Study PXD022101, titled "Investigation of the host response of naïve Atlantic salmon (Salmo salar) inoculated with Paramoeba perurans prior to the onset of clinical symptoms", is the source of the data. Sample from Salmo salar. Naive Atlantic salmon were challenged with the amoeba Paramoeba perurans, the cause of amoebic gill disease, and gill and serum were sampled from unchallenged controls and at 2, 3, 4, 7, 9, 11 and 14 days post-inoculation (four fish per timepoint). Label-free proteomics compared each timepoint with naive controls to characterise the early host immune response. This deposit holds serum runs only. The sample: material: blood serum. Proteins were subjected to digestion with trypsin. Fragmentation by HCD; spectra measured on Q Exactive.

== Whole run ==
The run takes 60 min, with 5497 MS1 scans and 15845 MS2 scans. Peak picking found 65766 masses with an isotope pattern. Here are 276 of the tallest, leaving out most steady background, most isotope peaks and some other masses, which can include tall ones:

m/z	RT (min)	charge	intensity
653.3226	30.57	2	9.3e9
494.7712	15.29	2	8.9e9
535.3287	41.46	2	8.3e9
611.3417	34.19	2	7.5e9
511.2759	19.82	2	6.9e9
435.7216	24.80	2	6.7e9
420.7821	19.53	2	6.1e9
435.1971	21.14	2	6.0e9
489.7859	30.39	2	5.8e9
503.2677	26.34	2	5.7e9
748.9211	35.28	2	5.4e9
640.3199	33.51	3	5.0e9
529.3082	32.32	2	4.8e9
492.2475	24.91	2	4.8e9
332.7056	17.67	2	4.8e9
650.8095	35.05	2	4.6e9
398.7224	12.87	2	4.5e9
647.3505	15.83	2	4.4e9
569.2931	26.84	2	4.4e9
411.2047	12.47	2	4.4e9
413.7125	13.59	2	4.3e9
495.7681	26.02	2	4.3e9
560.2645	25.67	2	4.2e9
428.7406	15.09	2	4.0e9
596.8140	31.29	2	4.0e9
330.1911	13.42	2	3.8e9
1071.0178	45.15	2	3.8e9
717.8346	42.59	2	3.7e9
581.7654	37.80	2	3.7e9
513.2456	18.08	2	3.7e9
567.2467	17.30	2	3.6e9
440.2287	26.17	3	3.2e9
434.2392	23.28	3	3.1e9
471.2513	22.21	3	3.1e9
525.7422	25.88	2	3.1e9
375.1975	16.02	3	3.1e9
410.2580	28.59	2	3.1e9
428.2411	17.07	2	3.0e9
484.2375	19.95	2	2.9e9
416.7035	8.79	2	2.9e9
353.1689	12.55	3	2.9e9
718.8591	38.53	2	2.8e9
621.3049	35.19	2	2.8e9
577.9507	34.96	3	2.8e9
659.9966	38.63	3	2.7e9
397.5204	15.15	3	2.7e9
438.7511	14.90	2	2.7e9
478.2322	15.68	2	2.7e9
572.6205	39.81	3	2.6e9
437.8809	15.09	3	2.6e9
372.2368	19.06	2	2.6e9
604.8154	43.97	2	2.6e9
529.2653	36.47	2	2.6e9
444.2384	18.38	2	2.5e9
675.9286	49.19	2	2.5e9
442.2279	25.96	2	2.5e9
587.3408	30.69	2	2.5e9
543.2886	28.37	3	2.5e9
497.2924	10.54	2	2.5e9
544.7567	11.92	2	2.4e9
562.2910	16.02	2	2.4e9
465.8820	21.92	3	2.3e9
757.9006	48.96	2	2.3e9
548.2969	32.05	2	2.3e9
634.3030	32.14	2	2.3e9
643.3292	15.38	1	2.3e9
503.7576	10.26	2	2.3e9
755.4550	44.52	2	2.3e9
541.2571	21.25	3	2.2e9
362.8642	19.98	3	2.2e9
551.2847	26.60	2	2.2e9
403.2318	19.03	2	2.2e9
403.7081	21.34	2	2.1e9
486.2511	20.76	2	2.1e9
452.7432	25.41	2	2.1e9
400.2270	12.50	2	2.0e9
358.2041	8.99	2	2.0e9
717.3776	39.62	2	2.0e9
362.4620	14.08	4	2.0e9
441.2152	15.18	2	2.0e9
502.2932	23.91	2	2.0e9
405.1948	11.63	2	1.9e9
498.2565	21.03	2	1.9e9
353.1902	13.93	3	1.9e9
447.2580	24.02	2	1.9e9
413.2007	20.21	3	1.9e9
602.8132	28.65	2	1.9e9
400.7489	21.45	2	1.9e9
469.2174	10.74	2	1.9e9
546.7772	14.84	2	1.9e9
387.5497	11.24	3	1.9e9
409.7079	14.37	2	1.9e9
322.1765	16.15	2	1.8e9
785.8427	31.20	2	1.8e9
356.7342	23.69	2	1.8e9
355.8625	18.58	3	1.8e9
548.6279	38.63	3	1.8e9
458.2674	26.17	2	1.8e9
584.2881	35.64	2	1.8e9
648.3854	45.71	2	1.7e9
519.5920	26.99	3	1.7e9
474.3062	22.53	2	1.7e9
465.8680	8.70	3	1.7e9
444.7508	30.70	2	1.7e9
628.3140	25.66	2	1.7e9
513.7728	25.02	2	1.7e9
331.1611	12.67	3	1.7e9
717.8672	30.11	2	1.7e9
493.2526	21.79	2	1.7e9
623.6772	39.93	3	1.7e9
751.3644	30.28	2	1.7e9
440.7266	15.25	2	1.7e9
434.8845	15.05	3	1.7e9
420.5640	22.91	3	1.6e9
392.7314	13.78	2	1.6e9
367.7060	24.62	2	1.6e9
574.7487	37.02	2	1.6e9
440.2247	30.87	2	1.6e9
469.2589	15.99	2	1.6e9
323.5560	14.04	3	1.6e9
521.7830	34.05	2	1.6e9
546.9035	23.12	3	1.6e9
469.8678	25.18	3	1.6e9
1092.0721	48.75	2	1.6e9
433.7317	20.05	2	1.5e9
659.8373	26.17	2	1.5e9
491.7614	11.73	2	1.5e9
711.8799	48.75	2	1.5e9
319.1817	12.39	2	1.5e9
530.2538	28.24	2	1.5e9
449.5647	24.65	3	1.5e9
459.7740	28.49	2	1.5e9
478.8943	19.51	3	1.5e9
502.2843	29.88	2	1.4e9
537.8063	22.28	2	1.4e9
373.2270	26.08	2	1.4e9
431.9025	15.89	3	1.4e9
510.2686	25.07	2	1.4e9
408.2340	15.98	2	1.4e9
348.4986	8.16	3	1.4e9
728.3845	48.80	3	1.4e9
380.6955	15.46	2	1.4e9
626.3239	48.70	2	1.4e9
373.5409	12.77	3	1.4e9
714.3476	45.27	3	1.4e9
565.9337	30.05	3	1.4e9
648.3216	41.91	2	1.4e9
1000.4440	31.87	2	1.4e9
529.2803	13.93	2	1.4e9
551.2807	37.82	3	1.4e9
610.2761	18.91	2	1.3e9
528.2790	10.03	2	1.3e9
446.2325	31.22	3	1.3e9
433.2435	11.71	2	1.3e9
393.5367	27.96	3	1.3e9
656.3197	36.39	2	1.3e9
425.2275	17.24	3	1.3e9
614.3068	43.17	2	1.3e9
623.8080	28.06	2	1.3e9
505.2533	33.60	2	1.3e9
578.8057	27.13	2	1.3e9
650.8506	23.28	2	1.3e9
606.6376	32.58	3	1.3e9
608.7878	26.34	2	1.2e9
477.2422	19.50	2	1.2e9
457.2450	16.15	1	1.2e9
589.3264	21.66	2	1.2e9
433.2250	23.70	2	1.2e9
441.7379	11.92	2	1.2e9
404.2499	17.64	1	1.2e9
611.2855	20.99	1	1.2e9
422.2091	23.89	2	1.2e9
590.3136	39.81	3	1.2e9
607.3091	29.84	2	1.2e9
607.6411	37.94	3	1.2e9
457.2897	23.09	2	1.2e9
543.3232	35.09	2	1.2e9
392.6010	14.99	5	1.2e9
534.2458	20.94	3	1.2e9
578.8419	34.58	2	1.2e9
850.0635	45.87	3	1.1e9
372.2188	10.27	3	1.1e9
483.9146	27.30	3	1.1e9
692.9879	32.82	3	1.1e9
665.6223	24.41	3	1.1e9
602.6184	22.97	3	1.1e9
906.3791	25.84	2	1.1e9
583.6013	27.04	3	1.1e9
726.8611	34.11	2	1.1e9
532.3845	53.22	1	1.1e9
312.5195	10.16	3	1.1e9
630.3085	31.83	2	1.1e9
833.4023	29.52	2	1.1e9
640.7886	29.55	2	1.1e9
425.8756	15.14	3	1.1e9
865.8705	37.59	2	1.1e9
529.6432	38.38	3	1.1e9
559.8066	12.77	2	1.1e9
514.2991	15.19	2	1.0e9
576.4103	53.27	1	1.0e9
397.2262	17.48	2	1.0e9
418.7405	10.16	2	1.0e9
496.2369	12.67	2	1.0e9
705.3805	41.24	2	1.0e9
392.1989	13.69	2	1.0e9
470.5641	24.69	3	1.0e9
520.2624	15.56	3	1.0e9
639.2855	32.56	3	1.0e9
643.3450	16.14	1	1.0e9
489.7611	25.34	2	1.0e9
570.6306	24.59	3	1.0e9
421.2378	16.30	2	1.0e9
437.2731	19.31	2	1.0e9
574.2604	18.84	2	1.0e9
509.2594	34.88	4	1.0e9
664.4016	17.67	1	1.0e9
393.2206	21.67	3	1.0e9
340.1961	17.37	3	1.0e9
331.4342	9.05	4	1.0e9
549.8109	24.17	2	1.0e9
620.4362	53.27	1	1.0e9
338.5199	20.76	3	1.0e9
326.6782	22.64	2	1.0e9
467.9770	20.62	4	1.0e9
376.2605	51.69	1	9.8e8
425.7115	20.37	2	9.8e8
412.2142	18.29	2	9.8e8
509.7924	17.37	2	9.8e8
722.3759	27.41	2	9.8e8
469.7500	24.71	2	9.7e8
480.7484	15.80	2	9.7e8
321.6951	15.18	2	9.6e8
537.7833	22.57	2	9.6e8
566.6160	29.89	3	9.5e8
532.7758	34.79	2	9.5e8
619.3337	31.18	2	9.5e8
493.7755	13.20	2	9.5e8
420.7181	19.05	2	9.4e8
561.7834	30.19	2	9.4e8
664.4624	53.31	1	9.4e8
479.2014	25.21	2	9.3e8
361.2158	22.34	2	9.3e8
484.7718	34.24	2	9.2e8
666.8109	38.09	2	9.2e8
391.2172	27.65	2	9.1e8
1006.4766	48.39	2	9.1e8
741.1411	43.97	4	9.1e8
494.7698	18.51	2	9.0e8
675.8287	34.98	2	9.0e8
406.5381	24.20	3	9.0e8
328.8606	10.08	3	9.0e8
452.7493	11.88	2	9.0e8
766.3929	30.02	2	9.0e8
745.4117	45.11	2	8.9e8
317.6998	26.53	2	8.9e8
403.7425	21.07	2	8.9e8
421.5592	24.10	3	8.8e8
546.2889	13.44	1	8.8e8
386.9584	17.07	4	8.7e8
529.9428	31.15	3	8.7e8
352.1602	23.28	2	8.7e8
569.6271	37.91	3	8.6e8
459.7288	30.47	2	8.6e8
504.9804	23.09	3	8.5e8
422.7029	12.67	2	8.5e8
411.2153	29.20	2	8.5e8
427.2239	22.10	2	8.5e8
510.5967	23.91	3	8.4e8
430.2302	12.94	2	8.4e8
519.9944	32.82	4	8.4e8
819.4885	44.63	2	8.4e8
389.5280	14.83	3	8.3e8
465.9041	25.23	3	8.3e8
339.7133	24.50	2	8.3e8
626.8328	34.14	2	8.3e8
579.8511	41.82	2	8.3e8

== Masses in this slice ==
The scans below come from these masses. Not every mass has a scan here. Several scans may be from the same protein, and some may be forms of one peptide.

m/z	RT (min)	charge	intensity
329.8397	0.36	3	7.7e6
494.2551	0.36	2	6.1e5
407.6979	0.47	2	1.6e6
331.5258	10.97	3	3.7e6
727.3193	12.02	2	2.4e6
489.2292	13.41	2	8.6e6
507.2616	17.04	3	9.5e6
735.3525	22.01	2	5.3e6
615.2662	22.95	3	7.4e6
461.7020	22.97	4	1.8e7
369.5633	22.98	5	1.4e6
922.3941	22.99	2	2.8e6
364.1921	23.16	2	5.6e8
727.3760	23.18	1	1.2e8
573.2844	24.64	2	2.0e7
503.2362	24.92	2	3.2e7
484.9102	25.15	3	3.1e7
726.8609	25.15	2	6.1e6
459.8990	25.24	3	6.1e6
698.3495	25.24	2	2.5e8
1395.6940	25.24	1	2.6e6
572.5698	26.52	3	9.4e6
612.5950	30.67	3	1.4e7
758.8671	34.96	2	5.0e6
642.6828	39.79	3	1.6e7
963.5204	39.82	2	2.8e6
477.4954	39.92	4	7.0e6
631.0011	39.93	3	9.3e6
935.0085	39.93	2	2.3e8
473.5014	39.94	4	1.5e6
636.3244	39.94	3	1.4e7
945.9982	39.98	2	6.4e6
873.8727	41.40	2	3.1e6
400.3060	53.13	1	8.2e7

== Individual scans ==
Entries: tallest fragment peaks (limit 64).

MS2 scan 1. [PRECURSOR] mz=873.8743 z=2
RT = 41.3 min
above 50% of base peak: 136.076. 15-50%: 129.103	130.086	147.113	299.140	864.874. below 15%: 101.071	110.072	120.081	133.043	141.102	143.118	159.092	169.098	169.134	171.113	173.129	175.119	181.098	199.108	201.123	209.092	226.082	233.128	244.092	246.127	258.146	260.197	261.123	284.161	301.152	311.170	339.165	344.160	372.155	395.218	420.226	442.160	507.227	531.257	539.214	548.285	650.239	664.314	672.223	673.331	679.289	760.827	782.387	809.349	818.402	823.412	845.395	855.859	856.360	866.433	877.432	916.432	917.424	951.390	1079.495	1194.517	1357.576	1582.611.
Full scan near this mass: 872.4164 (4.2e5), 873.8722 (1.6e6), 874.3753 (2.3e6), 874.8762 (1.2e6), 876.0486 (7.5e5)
Assignments: none made
ID: no confident match

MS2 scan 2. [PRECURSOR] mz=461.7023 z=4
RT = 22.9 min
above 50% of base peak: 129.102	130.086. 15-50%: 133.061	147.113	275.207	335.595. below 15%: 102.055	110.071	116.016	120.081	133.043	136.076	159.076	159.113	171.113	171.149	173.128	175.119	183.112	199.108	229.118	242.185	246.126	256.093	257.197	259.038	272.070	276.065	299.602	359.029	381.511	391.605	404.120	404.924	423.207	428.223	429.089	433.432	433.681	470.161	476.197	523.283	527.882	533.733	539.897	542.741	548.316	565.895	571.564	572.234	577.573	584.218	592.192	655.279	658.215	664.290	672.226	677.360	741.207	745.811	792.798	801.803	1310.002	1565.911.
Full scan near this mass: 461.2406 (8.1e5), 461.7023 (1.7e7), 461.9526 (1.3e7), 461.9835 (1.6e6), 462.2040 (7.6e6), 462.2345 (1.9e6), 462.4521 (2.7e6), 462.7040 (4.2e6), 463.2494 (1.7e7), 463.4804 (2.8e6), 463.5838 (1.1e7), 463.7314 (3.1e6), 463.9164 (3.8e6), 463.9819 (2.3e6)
Assignments: 102.055 Imm-E; 129.102 y1-18; 130.086 y1-17; 133.043 Imm-C(cam); 147.113 y1; 229.118 b2; 257.197 y2-18; 275.207 y2; 404.120 internal DC(cam)Q; 433.432 y14^4; 433.681 y14^4 iso1; 548.316 y4; 577.573 y14^3; 655.279 y11-18^2; 664.290 y11^2; 677.360 y5; 741.207 b6
ID: IDC(cam)QDAPTVEEC(cam)IKK with a calcium ion in place of two protons (+37.947 Da) (unlocalised) (90%)
From: a variant or close relative of Serotransferrin-1 (tf1, P80426)

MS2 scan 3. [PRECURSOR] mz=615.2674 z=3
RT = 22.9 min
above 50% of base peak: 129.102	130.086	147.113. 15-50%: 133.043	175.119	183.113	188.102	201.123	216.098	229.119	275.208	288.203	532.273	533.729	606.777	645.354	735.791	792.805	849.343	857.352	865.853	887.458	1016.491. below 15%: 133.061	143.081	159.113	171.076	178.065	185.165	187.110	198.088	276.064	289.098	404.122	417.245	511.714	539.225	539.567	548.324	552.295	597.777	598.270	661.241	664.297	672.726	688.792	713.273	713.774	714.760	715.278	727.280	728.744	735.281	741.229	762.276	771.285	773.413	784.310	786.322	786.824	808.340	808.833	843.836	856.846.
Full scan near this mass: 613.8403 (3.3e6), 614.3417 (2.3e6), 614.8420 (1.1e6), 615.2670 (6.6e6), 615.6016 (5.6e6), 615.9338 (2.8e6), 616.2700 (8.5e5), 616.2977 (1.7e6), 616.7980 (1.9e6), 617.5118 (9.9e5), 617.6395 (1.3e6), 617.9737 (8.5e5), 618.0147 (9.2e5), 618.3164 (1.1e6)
The same neutral mass as scan 2, in a different charge state and at about the same time. Shared peaks include scan 2's b2, y1, y2, y4 and y11^2.
Assignments: 129.102 y1-18; 130.086 y1-17; 133.043 Imm-C(cam); 147.113 y1; 201.123 a2; 229.119 b2; 275.208 y2; 404.122 internal DC(cam)Q; 548.324 y4; 552.295 y9^2; 664.297 y11^2; 741.229 b6; 808.340 y13^2; 849.343 b14^2; 856.846 y14-18^2; 857.352 y14-17^2; 865.853 y14^2; 887.458 y7-18
ID: IDC(cam)QDAPTVEEC(cam)IKK and a calcium ion in place of two protons (+37.947 Da), position not fixed by the fragments (90%)
From: a variant or close relative of Serotransferrin-1 (tf1, P80426)

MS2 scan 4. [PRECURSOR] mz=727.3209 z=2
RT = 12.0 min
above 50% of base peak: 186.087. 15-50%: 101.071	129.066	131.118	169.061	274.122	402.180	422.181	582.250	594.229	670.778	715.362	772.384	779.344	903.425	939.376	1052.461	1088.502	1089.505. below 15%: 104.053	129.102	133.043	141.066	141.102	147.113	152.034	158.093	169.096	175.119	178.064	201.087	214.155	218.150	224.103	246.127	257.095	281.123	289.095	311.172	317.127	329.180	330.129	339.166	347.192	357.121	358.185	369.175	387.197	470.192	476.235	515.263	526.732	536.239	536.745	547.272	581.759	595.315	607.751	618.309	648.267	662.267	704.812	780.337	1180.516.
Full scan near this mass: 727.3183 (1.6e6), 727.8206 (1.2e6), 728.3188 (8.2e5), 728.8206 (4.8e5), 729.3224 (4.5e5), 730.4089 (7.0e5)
Assignments: 101.071 Imm-Q; 133.043 Imm-C(cam); 158.093 y1-17; 175.119 y1; 246.127 a2; 274.122 b2; 402.180 b3; 422.181 y3; 470.192 y7^2; 515.263 b4; 526.732 y8^2; 581.759 y9-18^2; 582.250 y9-17^2; 594.229 y5; 662.267 y10-17^2; 670.778 y10^2; 779.344 y6; 939.376 y7; 1052.461 y8; 1180.516 y9
ID: LC(cam)QLC(cam)K(cam)GDC(cam)SR (75%)
From: Serotransferrin-1 (tf1, P80426) (or a close relative), if the peptide is right

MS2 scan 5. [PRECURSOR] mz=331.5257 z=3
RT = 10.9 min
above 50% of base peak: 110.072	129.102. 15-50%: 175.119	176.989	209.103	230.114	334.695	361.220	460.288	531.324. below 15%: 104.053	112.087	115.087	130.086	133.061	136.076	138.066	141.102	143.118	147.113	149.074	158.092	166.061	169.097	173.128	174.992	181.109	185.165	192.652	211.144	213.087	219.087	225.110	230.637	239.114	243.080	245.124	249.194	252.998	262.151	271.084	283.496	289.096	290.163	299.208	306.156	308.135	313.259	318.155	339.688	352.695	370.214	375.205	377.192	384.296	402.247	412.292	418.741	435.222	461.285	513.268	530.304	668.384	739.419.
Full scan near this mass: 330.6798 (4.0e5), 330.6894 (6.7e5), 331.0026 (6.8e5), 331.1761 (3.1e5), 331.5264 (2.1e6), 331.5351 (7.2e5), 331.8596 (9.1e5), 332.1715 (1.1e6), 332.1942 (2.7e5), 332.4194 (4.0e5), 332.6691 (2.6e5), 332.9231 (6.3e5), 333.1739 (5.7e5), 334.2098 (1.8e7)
Assignments: 110.072 Imm-H; 112.087 Imm-R-17; 129.102 a1; 141.102 internal PA-28; 158.092 y1-17; 169.097 internal PA; 175.119 y1; 181.109 internal AH-28; 209.103 internal AH; 245.124 y2-17; 262.151 y2; 306.156 internal PAH; 334.695 y6^2; 361.220 y3; 370.214 y7^2; 377.192 internal PAHA; 418.741 y8^2; 460.288 y4; 531.324 y5; 668.384 y6; 739.419 y7
ID: (cam)-VPAHAVVSR (85%)
From: Serotransferrin-1 (tf1, P80426) (or a close relative)

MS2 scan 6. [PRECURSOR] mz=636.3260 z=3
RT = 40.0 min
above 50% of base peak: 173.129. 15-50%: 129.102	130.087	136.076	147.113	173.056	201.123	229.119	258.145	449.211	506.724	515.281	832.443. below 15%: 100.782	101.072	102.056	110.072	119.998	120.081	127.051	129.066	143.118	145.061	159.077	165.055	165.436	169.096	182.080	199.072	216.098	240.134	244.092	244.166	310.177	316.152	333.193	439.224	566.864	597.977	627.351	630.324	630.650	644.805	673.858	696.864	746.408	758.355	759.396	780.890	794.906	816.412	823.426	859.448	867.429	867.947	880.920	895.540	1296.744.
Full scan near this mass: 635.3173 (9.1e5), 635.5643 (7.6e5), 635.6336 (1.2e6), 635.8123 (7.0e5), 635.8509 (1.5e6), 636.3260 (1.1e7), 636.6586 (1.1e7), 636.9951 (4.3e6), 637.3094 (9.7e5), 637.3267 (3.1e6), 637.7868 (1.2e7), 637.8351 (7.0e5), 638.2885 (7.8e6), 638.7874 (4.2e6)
Assignments: 102.056 Imm-E; 120.081 Imm-F; 129.102 y1-18; 130.087 y1-17; 145.061 a2; 147.113 y1; 173.056 b2; 216.098 a3; 240.134 internal PAA; 244.092 b3; 258.145 y5^2; 506.724 b10^2; 515.281 y5; 630.324 prec-18^3; 630.650 prec-17^3; 780.890 b16^2; 816.412 b17^2; 823.426 y16-18^2; 832.443 y16^2; 859.448 y17-17^2; 867.947 y17^2; 880.920 b18^2; 895.540 y9
ID: DGAGDVAFIKPLAVPAAEK with a potassium ion in place of a proton (+37.956 Da); the site is not settled (40%)
From: Serotransferrin-1 (tf1, P80426) (or a close relative), if the peptide is right

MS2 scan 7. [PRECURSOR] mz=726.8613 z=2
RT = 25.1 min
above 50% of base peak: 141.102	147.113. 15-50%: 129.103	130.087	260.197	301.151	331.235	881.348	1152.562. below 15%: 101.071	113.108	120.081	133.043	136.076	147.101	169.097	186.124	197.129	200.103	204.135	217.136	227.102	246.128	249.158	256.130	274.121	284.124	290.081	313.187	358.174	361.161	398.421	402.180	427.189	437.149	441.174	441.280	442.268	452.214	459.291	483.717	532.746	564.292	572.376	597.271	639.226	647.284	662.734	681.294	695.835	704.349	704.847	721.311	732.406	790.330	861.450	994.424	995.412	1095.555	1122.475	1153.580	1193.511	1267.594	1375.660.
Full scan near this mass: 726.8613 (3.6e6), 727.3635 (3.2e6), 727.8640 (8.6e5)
Assignments: 101.071 Imm-Q; 120.081 Imm-F; 129.103 y1-18; 130.087 y1-17; 133.043 Imm-C(cam); 147.113 y1; 200.103 internal QA; 246.128 internal C(cam)I-28; 260.197 y2; 274.121 internal C(cam)I; 284.124 b2-17; 290.081 internal EC(cam); 301.151 b2; 313.187 internal IQA; 331.235 y3; 358.174 b3; 361.161 b6^2; 402.180 internal C(cam)IQ; 427.189 b4-18; 437.149 internal FEC(cam); 441.174 b7^2; 441.280 y4-18; 442.268 y4-17; 459.291 y4; 572.376 y5; 597.271 b10^2; 721.311 b6; 732.406 y6; 861.450 y7; 881.348 b7; 994.424 b8; 1095.555 y9; 1122.475 b9; 1152.562 y10; 1193.511 b10; 1267.594 y11
ID: K(cam)DGSFEC(cam)IQAIK (65%); or (cam)-KDGSFEC(cam)IQAIK (20%)
The site of the modification is ambiguous.
From: Serotransferrin-1 (tf1, P80426) (or a close relative)

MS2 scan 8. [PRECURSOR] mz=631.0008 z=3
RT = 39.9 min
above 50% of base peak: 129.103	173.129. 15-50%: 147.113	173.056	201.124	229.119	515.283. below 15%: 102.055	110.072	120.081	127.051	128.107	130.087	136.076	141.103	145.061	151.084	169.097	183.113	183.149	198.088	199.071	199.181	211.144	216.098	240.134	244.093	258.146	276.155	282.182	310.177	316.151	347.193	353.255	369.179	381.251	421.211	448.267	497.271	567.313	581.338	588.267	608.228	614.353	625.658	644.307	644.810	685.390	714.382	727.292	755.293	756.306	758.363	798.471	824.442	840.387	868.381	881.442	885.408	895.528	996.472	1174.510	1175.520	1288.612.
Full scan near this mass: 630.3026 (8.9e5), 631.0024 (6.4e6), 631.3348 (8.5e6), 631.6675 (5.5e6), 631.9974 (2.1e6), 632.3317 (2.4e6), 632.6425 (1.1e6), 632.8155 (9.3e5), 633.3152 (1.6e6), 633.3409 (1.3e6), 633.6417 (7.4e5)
Assignments: 102.055 Imm-E; 120.081 Imm-F; 129.103 y1-18; 130.087 y1-17; 145.061 a2; 147.113 y1; 173.056 b2; 216.098 a3; 240.134 internal PAA; 244.093 b3; 258.146 y5^2; 276.155 y2; 282.182 internal PLA; 347.193 y3; 369.179 internal PAAE; 381.251 internal PLAV; 448.267 y9^2; 497.271 y5-18; 515.283 y5; 608.228 b7; 614.353 y6; 685.390 y7; 755.293 b8; 798.471 y8; 840.387 a9; 868.381 b9; 895.528 y9; 996.472 b10
ID: DGAGDVAFIKPLAVPAAEK with a sodium ion in place of a proton (+21.982 Da); the site is not settled (90%)
From: Serotransferrin-1 (tf1, P80426) (or a close relative)

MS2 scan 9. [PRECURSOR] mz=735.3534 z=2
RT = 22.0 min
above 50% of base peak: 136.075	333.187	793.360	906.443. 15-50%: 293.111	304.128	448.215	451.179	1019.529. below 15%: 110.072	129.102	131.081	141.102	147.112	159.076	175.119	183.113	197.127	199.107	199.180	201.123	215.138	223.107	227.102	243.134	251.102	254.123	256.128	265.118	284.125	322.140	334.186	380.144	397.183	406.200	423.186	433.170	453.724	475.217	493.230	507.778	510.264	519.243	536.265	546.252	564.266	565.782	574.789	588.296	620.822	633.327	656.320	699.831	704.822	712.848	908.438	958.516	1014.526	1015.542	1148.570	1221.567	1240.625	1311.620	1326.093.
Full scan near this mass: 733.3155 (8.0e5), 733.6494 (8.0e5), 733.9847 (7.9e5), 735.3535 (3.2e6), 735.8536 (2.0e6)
Assignments: 131.081 a2; 136.075 Imm-Y; 159.076 b2; 175.119 y1; 215.138 internal EL-28; 223.107 internal SY-28; 243.134 internal EL; 251.102 internal SY; 265.118 internal YE-28; 293.111 internal YE; 304.128 b3-18; 322.140 b3; 333.187 y3; 380.144 internal SYE; 397.183 y6^2; 423.186 a4; 433.170 b4-18; 448.215 y4; 451.179 b4; 453.724 y7^2; 493.230 internal SYEL; 510.264 y8^2; 546.252 b5-18; 564.266 b5; 565.782 y9-18^2; 574.789 y9^2; 633.327 y5; 656.320 y10^2; 699.831 y11^2; 793.360 y6; 906.443 y7; 1019.529 y8; 1148.570 y9; 1311.620 y10
ID: ASYELLC(cam)K(cam)DGTR (75%)
From: Serotransferrin-1 (tf1, P80426) (or a close relative), if the peptide is right

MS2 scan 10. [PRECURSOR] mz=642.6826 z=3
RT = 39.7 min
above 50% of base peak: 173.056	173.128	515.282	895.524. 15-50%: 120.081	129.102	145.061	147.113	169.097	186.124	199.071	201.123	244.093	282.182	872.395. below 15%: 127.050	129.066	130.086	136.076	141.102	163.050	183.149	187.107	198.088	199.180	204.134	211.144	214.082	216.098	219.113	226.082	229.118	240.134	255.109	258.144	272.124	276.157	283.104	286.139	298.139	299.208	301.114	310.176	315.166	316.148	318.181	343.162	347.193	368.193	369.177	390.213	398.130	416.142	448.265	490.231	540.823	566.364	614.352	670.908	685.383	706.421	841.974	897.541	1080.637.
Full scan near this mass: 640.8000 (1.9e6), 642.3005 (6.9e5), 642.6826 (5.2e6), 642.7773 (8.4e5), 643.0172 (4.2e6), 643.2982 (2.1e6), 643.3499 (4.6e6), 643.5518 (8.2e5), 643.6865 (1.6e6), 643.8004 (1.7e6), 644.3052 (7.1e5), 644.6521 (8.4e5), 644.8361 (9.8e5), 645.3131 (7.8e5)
Compared with scan 8, this peptide measures about 35.05 Da heavier. The peaks in common include scan 8's y2, y3, y5, y5^2, y6, y7, y9 and y9^2.
Assignments: 120.081 Imm-F; 129.066 internal GA; 129.102 y1-18; 130.086 y1-17; 141.102 internal PA-28; 145.061 a2; 147.113 y1; 169.097 internal PA; 173.056 b2; 183.149 internal PL-28; 211.144 internal PL; 216.098 a3; 219.113 internal AF; 226.082 b3-18; 240.134 internal PAA; 244.093 b3; 258.144 y5^2; 272.124 internal GDV; 276.157 y2; 282.182 internal PLA; 283.104 b4-18; 286.139 internal DVA; 299.208 internal IK(cam); 301.114 b4; 318.181 internal VAF; 343.162 internal AGDV; 347.193 y3; 369.177 internal PAAE; 398.130 b5-18; 416.142 b5; 448.265 y9^2; 515.282 y5; 540.823 y10^2; 614.352 y6; 670.908 y12^2; 685.383 y7; 706.421 y13^2; 841.974 y16^2; 895.524 y9; 1080.637 y10
ID: DGAGDVAFIK(cam)PLAVPAAEK (90%)
From: Serotransferrin-1 (tf1, P80426) (or a close relative)

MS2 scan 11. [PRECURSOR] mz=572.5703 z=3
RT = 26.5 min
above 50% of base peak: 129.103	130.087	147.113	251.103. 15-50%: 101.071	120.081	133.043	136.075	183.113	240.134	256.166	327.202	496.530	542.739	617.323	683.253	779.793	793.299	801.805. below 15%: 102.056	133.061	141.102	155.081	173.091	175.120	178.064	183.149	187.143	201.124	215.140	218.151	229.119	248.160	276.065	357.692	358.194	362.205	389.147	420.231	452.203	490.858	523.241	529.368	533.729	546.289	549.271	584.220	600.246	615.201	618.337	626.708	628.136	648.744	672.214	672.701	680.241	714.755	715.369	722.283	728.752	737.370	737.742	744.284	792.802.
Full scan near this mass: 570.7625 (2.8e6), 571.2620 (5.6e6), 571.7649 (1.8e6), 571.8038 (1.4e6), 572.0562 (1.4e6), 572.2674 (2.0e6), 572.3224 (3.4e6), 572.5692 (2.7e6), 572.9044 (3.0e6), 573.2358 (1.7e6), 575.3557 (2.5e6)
Compared with scan 2, this peptide measures about 128.09 Da lighter. The peaks in common include that scan's b2 and y1. Moved by the same mass, divided by the ion's charge: scan 2's y4 to 420.231 (y3 here), y5 to 549.271 (y4 here), y11^2 to 600.246 (y10^2 here).
Assignments: 101.071 Imm-Q; 102.056 Imm-E; 129.103 y1-18; 130.087 y1-17; 133.043 Imm-C(cam); 147.113 y1; 201.124 a2; 229.119 b2; 389.147 b3; 420.231 y3; 496.530 y12^3; 533.729 y9-18^2; 542.739 y9^2; 549.271 y4; 600.246 y10^2; 615.201 b5-17; 744.284 y12^2; 792.802 y13-18^2; 793.299 y13-17^2; 801.805 y13^2
ID: IDC(cam)QDAPTVEEC(cam)IK with a calcium ion in place of two protons (+37.947 Da); the site is not settled (90%)
From: a variant or close relative of Serotransferrin-1 (tf1, P80426)

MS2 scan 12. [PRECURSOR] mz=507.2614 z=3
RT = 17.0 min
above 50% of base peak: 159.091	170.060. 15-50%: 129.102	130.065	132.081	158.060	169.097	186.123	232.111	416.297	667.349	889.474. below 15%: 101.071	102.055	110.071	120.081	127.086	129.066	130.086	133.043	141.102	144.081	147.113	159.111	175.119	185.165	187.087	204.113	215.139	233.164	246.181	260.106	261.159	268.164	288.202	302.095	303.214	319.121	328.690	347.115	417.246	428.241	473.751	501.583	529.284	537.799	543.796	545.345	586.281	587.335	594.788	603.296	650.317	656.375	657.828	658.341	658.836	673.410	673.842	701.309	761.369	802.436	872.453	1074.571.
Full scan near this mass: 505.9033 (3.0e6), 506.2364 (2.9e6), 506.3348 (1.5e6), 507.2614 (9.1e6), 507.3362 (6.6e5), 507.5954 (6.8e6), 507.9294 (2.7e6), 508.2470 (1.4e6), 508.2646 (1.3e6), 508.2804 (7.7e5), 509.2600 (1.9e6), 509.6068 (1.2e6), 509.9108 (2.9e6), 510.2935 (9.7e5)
Assignments: 101.071 Imm-Q; 102.055 Imm-E; 129.102 y1-18; 130.086 y1-17; 133.043 Imm-C(cam); 147.113 y1; 159.091 Imm-W; 232.111 internal C(cam)V-28; 260.106 internal C(cam)V; 303.214 y2; 319.121 a2; 328.690 y5-17^2; 347.115 b2; 416.297 y3; 501.583 prec-17^3; 529.284 y8-17^2; 537.799 y8^2; 545.345 y4; 587.335 y9^2; 656.375 y5-17; 658.341 y10-18^2; 658.836 y10-17^2; 667.349 y10^2; 673.410 y5; 701.309 b5-17; 802.436 y6; 872.453 y7-17; 889.474 y7; 1074.571 y8
ID: WC(cam)VK(cam)SEQELRK (75%)
From: Serotransferrin-1 (tf1, P80426) (or a close relative), if the peptide is right

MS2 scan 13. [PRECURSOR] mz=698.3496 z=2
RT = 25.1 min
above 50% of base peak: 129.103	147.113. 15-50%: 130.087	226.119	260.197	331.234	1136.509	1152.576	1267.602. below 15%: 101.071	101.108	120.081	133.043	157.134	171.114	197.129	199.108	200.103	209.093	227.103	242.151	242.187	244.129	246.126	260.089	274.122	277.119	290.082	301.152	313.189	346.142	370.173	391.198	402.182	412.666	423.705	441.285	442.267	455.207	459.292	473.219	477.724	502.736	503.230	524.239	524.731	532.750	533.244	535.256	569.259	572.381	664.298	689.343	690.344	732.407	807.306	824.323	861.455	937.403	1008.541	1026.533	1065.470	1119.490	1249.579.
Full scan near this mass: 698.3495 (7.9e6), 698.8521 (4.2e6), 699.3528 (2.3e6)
Assignments: 101.071 Imm-Q; 101.108 a1; 120.081 Imm-F; 129.103 y1-18; 130.087 y1-17; 133.043 Imm-C(cam); 147.113 y1; 200.103 internal QA; 226.119 b2-18; 227.103 b2-17; 242.151 internal IQ; 242.187 y2-18; 244.129 b2; 246.126 internal C(cam)I-28; 260.089 internal DGS; 260.197 y2; 274.122 internal C(cam)I; 277.119 internal FE; 290.082 internal EC(cam); 301.152 b3; 313.189 internal IQA; 331.234 y3; 370.173 b4-18; 402.182 internal C(cam)IQ; 412.666 b7^2; 441.285 y4-18; 442.267 y4-17; 459.292 y4; 473.219 internal C(cam)IQA; 524.239 b9-18^2; 524.731 b9-17^2; 533.244 b9^2; 535.256 b5; 572.381 y5; 664.298 b6; 689.343 prec-18^2; 732.407 y6; 807.306 b7-17; 824.323 b7; 861.455 y7; 937.403 b8; 1065.470 b9; 1119.490 b10-17; 1136.509 b10; 1152.576 y10; 1249.579 b11; 1267.602 y11
ID: KDGSFEC(cam)IQAIK (99%)
From: Serotransferrin-1 (tf1, P80426) (or a close relative)

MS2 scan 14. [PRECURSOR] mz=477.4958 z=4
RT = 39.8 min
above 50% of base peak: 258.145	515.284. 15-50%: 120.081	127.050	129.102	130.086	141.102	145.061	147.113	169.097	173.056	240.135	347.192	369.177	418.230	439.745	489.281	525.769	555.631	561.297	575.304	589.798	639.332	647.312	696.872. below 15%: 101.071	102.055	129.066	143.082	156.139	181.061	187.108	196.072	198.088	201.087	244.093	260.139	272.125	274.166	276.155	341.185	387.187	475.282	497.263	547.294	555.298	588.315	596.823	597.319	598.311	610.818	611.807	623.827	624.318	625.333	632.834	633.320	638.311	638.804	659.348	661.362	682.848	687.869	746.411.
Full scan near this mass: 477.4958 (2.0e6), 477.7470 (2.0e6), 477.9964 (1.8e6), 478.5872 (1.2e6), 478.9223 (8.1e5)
Assignments: none made
ID: unidentified

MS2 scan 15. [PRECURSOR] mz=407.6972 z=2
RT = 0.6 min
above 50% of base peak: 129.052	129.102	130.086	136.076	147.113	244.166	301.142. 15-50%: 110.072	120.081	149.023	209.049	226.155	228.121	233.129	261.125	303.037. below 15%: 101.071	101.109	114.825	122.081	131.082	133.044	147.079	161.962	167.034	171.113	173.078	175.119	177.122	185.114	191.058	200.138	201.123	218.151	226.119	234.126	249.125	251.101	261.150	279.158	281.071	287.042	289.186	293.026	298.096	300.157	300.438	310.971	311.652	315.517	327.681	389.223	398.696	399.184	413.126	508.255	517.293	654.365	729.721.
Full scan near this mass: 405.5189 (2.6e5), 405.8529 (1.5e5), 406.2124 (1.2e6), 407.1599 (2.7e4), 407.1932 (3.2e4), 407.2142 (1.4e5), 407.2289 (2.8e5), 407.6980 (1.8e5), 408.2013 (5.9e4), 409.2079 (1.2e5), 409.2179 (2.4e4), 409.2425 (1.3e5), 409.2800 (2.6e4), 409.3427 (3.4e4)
Assignments: 101.109 Imm-K; 110.072 Imm-H; 129.102 y1-18; 130.086 y1-17; 133.044 a1; 147.113 y1; 200.138 y2-18; 201.123 y2-17; 218.151 y2; 289.186 y3; 298.096 b2; 300.157 internal DLA; 327.681 y6^2; 398.696 prec-18^2; 399.184 prec-17^2; 413.126 b3; 517.293 y5; 654.365 y6
ID: C(cam)HDLAAK (99%)
From: Serotransferrin-1 (tf1, P80426) (or a close relative)

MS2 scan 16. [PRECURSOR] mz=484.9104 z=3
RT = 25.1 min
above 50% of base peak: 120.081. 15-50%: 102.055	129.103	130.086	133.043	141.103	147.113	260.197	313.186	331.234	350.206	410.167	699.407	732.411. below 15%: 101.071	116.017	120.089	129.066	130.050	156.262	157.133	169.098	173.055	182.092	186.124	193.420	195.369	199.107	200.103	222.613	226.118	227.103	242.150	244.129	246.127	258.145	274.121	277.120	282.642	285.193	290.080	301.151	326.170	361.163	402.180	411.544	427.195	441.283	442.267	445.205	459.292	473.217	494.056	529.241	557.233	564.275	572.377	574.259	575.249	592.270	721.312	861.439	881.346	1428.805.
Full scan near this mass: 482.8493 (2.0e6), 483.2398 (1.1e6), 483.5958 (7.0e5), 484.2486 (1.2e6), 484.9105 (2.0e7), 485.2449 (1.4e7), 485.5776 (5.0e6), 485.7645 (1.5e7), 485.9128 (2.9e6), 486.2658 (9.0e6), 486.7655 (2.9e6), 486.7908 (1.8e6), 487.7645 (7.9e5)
Assignments: 101.071 Imm-Q; 102.055 Imm-E; 120.081 Imm-F; 129.103 y1-18; 130.086 y1-17; 133.043 Imm-C(cam); 147.113 y1; 173.055 internal DG; 186.124 b1; 200.103 internal QA; 242.150 internal IQ; 246.127 internal C(cam)I-28; 260.197 y2; 274.121 internal C(cam)I; 277.120 internal FE; 290.080 internal EC(cam); 301.151 b2; 313.186 internal IQA; 331.234 y3; 361.163 b6^2; 402.180 internal C(cam)IQ; 427.195 b4-18; 441.283 y4-18; 442.267 y4-17; 445.205 b4; 459.292 y4; 473.217 internal C(cam)IQA; 564.275 a5; 572.377 y5; 574.259 b5-18; 575.249 b5-17; 592.270 b5; 721.312 b6; 732.411 y6; 881.346 b7
ID: (cam)-KDGSFEC(cam)IQAIK (40%); or K(cam)DGSFEC(cam)IQAIK (35%)
The site of the modification is ambiguous.
From: Serotransferrin-1 (tf1, P80426) (or a close relative), if the peptide is right

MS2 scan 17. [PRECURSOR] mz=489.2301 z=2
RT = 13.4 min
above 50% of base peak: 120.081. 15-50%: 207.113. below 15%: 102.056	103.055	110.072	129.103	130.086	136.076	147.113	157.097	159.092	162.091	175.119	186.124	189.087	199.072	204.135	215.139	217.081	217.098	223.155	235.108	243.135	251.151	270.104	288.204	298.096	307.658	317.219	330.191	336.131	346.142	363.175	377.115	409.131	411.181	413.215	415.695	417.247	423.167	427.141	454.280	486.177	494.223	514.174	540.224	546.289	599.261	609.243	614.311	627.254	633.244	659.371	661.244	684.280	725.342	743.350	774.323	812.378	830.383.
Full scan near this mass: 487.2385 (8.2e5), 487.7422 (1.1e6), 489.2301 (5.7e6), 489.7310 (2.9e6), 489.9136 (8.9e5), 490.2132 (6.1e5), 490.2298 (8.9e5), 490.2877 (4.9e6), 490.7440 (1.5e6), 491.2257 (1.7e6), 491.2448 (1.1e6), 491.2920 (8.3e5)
Assignments: 102.056 Imm-E; 110.072 Imm-H; 120.081 Imm-F; 129.103 y1-18; 130.086 y1-17; 147.113 y1; 186.124 y2-18; 189.087 internal SE-28; 199.072 internal SE-18; 204.135 y2; 207.113 a2; 217.081 internal SE; 217.098 b2-18; 223.155 internal HL-28; 235.108 b2; 251.151 internal HL; 270.104 internal C(cam)H-28; 298.096 internal C(cam)H; 307.658 y5^2; 317.219 y3; 346.142 b3-18; 363.175 y6-18^2; 377.115 internal SEC(cam); 409.131 internal EC(cam)H-18; 411.181 internal C(cam)HL; 415.695 y7^2; 427.141 internal EC(cam)H; 454.280 y4; 514.174 internal SEC(cam)H; 540.224 internal EC(cam)HL; 614.311 y5; 633.244 a5; 661.244 b5; 725.342 y6-18; 743.350 y6; 774.323 b6; 812.378 y7-18; 830.383 y7
ID: FSEC(cam)HLGK (99%)
From: a variant or close relative of Serotransferrin-1 (tf1, P80426)

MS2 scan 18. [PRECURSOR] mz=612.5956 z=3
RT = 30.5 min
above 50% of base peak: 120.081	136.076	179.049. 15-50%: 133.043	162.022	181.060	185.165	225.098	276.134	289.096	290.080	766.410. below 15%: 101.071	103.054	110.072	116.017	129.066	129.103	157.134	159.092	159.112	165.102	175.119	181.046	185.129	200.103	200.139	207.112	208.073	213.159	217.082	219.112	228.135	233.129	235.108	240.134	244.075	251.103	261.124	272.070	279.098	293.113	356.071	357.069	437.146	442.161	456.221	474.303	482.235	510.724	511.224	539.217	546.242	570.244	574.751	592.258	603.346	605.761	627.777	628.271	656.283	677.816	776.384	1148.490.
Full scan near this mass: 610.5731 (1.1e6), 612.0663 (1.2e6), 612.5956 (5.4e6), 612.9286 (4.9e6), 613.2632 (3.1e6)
Assignments: 101.071 Imm-Q; 110.072 Imm-H; 120.081 Imm-F; 129.066 internal AG; 133.043 Imm-C(cam); 136.076 Imm-Y; 179.049 y1; 200.103 internal AGA; 207.112 internal YA-28; 219.112 internal AF; 225.098 b2; 233.129 internal PY-28; 235.108 internal YA; 251.103 internal YD-28; 261.124 internal PY; 276.134 internal FQ; 279.098 internal YD; 289.096 y2-18; 290.080 y2-17; 437.146 y3-17; 442.161 internal YYD; 482.235 b4; 510.724 b8^2; 511.224 b8^2 iso1; 539.217 internal PYYD; 592.258 b9^2; 627.777 b10^2; 656.283 b11^2
ID: SHKEPYYDYAGAFQC(cam) (99%)
From: Serotransferrin-1 (tf1, P80426) (or a close relative)

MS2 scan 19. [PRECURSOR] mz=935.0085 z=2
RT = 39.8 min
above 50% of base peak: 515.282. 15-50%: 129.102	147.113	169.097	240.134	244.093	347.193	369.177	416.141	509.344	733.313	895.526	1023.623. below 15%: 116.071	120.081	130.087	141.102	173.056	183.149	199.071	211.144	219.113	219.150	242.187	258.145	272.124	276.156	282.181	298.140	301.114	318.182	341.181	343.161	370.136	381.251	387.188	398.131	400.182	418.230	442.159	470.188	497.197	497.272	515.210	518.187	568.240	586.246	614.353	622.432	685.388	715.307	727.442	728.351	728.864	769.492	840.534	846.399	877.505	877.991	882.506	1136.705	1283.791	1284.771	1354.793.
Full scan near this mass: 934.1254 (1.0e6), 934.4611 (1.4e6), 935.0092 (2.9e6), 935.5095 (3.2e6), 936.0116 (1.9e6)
Compared with scan 10, this peptide measures about 57.02 Da lighter. Recurring here: that scan's b5, y1, y2, y3, y5, y6, y7 and y9. Shifted by that mass: that scan's y10 to 1023.623.
Assignments: 120.081 Imm-F; 129.102 y1-18; 130.087 y1-17; 141.102 internal PA-28; 147.113 y1; 169.097 internal PA; 173.056 b2; 183.149 internal PL-28; 211.144 internal PL; 219.113 internal AF; 240.134 internal PAA; 242.187 internal IK; 244.093 b3; 258.145 y2-18; 272.124 internal GDV; 276.156 y2; 282.181 internal PLA; 301.114 b4; 318.182 internal VAF; 343.161 internal AGDV; 347.193 y3; 369.177 internal PAAE; 381.251 internal PLAV; 398.131 b5-18; 416.141 b5; 418.230 y4; 497.197 b6-18; 497.272 y5-18; 515.210 b6; 515.282 y5; 568.240 b7-18; 586.246 b7; 614.353 y6; 685.388 y7; 715.307 b8-18; 727.442 y14^2; 733.313 b8; 846.399 b9; 877.505 y18^2; 895.526 y9; 1023.623 y10; 1136.705 y11
ID: DGAGDVAFIKPLAVPAAEK (99%)
From: Serotransferrin-1 (tf1, P80426) (or a close relative)

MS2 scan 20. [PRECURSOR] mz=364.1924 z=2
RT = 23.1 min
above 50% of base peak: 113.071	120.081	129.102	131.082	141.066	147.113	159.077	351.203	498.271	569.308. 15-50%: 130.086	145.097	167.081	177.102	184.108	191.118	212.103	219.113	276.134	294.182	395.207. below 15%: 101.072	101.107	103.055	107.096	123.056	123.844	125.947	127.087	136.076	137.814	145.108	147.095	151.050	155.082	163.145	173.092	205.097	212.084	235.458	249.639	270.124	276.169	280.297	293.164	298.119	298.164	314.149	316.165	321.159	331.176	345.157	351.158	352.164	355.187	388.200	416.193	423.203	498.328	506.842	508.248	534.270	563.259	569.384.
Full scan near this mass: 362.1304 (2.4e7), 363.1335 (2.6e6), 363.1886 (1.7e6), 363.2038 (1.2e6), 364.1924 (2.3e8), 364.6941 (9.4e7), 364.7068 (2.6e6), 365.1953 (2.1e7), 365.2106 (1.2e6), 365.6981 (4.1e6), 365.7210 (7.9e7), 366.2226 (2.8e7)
Assignments: 101.107 Imm-K; 120.081 Imm-F; 129.102 y1-18; 130.086 y1-17; 131.082 a2; 141.066 b2-18; 145.097 internal TA-28; 147.113 y1; 155.082 internal TA-18; 159.077 b2; 173.092 internal TA; 177.102 internal FG-28; 191.118 internal AF-28; 205.097 internal FG; 212.103 b3-18; 219.113 internal AF; 249.639 y4^2; 276.134 internal AFG; 276.169 y2-18; 294.182 y2; 351.203 y3; 352.164 internal FGF; 355.187 prec-18^2; 416.193 b5-18; 423.203 internal AFGF; 498.271 y4; 563.259 b6-18; 569.308 y5
ID: GTAFGFK (99%)
From: Serotransferrin-1 (tf1, P80426) (or a close relative)

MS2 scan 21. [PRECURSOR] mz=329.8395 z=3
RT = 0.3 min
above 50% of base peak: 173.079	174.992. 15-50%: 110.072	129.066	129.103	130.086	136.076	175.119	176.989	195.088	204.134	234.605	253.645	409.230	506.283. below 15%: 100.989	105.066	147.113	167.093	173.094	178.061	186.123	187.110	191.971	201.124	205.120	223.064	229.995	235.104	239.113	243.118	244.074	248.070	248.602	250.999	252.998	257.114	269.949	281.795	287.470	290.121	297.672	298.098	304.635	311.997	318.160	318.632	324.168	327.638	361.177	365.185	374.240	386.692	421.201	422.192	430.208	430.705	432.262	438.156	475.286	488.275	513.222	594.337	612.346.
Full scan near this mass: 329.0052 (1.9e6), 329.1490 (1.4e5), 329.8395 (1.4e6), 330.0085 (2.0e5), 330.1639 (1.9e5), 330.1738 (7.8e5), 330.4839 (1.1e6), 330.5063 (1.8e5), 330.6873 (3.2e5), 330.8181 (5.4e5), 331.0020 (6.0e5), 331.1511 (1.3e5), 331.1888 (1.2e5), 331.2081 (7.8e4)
Assignments: 110.072 Imm-H; 129.103 y1-18; 130.086 y1-17; 147.113 y1; 186.123 y2-18; 187.110 y2-17; 204.134 y2; 248.602 b4-17^2; 257.114 b4^2; 297.672 y6-18^2; 324.168 prec-17^3; 327.638 b6-17^2; 374.240 y4; 386.692 y7^2; 421.201 b8^2; 430.208 y8^2; 475.286 y5; 513.222 b4; 594.337 y6-18; 612.346 y6
ID: KSC(cam)HTGLGK (99%)
From: Serotransferrin-1 (tf1, P80426) (or a close relative)

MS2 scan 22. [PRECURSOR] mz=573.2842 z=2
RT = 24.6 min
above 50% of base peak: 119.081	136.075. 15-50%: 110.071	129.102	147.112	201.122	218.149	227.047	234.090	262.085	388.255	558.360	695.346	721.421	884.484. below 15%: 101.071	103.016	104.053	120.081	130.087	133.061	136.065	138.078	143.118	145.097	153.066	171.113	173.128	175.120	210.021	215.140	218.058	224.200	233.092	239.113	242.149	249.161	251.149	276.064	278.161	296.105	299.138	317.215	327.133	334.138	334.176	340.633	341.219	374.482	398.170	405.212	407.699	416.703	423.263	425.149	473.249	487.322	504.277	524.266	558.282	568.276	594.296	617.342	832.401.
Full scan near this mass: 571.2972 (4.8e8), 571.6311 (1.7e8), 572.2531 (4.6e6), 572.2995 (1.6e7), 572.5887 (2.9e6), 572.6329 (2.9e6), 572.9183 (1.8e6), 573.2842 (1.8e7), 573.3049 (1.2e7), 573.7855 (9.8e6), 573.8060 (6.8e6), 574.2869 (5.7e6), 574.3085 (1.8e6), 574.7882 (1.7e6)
Assignments: 129.102 y1-18; 130.087 y1-17; 136.075 Imm-Y; 147.112 y1; 201.122 y2-17; 218.149 y2; 234.090 a2; 242.149 internal AVA; 262.085 b2; 317.215 y3; 334.176 internal YAV; 341.219 internal AVAV; 388.255 y4; 398.170 internal YYA; 405.212 internal YAVA; 425.149 b3; 487.322 y5; 558.360 y6; 721.421 y7; 884.484 y8
ID: TC(cam)YYAVAVAK (99%)
From: Serotransferrin-1 (tf1, P80426) (or a close relative)

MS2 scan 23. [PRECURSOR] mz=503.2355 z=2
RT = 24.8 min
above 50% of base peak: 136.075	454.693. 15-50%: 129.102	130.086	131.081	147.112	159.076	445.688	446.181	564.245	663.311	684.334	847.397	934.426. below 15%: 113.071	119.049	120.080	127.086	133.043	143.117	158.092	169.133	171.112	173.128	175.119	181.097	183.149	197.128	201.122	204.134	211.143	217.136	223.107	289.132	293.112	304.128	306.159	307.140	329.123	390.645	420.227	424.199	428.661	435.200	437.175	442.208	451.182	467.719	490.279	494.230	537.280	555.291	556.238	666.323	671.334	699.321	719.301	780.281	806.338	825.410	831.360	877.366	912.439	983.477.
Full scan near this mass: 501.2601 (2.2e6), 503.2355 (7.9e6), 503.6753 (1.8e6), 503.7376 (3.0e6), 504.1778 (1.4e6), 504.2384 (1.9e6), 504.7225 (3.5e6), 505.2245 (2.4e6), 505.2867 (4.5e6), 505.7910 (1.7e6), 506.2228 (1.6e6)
Assignments: none made
ID: no confident match

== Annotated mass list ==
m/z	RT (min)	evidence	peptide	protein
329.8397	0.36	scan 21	KSC(cam)HTGLGK	tf1 (or a close relative)
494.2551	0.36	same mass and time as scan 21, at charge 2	KSC(cam)HTGLGK	tf1 (or a close relative)
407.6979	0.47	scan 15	C(cam)HDLAAK	tf1 (or a close relative)
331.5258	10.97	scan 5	(cam)-VPAHAVVSR	tf1 (or a close relative)
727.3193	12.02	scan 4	LC(cam)QLC(cam)K(cam)GDC(cam)SR (uncertain)	tf1 (or a close relative), if the peptide is right
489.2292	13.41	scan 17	FSEC(cam)HLGK	a variant or close relative of tf1
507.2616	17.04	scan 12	WC(cam)VK(cam)SEQELRK (uncertain)	tf1 (or a close relative), if the peptide is right
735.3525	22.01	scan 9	ASYELLC(cam)K(cam)DGTR (uncertain)	tf1 (or a close relative), if the peptide is right
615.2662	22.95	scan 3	IDC(cam)QDAPTVEEC(cam)IKK with a calcium ion in place of two protons (+37.947 Da) (unlocalised)	a variant or close relative of tf1
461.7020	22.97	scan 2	IDC(cam)QDAPTVEEC(cam)IKK, carrying a calcium ion in place of two protons (+37.947 Da) at an undetermined site	a variant or close relative of tf1
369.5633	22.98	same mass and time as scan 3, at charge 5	IDC(cam)QDAPTVEEC(cam)IKK and a calcium ion in place of two protons (+37.947 Da), position not fixed by the fragments	a variant or close relative of tf1
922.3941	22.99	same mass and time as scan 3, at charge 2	IDC(cam)QDAPTVEEC(cam)IKK with a calcium ion in place of two protons (+37.947 Da); the site is not settled	a variant or close relative of tf1
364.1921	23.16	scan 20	GTAFGFK	tf1 (or a close relative)
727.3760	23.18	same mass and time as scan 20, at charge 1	GTAFGFK	tf1 (or a close relative)
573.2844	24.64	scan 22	TC(cam)YYAVAVAK	tf1 (or a close relative)
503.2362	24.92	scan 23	unassigned	-
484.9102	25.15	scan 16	(cam)-KDGSFEC(cam)IQAIK (only a guess)	tf1 (or a close relative), if the peptide is right
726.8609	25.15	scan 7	K(cam)DGSFEC(cam)IQAIK (site uncertain)	tf1 (or a close relative)
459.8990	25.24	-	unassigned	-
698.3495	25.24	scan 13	KDGSFEC(cam)IQAIK	tf1 (or a close relative)
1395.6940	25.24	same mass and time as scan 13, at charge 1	KDGSFEC(cam)IQAIK	tf1 (or a close relative)
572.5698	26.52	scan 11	IDC(cam)QDAPTVEEC(cam)IK, carrying a calcium ion in place of two protons (+37.947 Da) at an undetermined site	a variant or close relative of tf1
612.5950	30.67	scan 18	SHKEPYYDYAGAFQC(cam)	tf1 (or a close relative)
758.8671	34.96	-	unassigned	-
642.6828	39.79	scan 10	DGAGDVAFIK(cam)PLAVPAAEK	tf1 (or a close relative)
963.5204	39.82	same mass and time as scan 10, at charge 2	DGAGDVAFIK(cam)PLAVPAAEK	tf1 (or a close relative)
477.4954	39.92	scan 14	unassigned	-
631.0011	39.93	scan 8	DGAGDVAFIKPLAVPAAEK and a sodium ion in place of a proton (+21.982 Da), position not fixed by the fragments	tf1 (or a close relative)
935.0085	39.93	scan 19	DGAGDVAFIKPLAVPAAEK	tf1 (or a close relative)
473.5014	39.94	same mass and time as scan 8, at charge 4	DGAGDVAFIKPLAVPAAEK + a sodium ion in place of a proton (+21.982 Da) (site open)	tf1 (or a close relative)
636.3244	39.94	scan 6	DGAGDVAFIKPLAVPAAEK plus a potassium ion in place of a proton (+37.956 Da), site not determined (only a guess)	tf1 (or a close relative), if the peptide is right
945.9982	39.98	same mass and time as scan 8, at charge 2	DGAGDVAFIKPLAVPAAEK + a sodium ion in place of a proton (+21.982 Da) (site open)	tf1 (or a close relative)
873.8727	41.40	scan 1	unassigned	-
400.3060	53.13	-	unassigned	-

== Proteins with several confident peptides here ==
- Scans 2, 3, 5, 7, 8, 10, 11, 13, 15, 17, 18, 19, 20, 21 and 22: 11 peptides of Serotransferrin-1 (tf1, P80426) or of its close relatives. Scans 4, 6, 9, 12 and 16 may belong here too.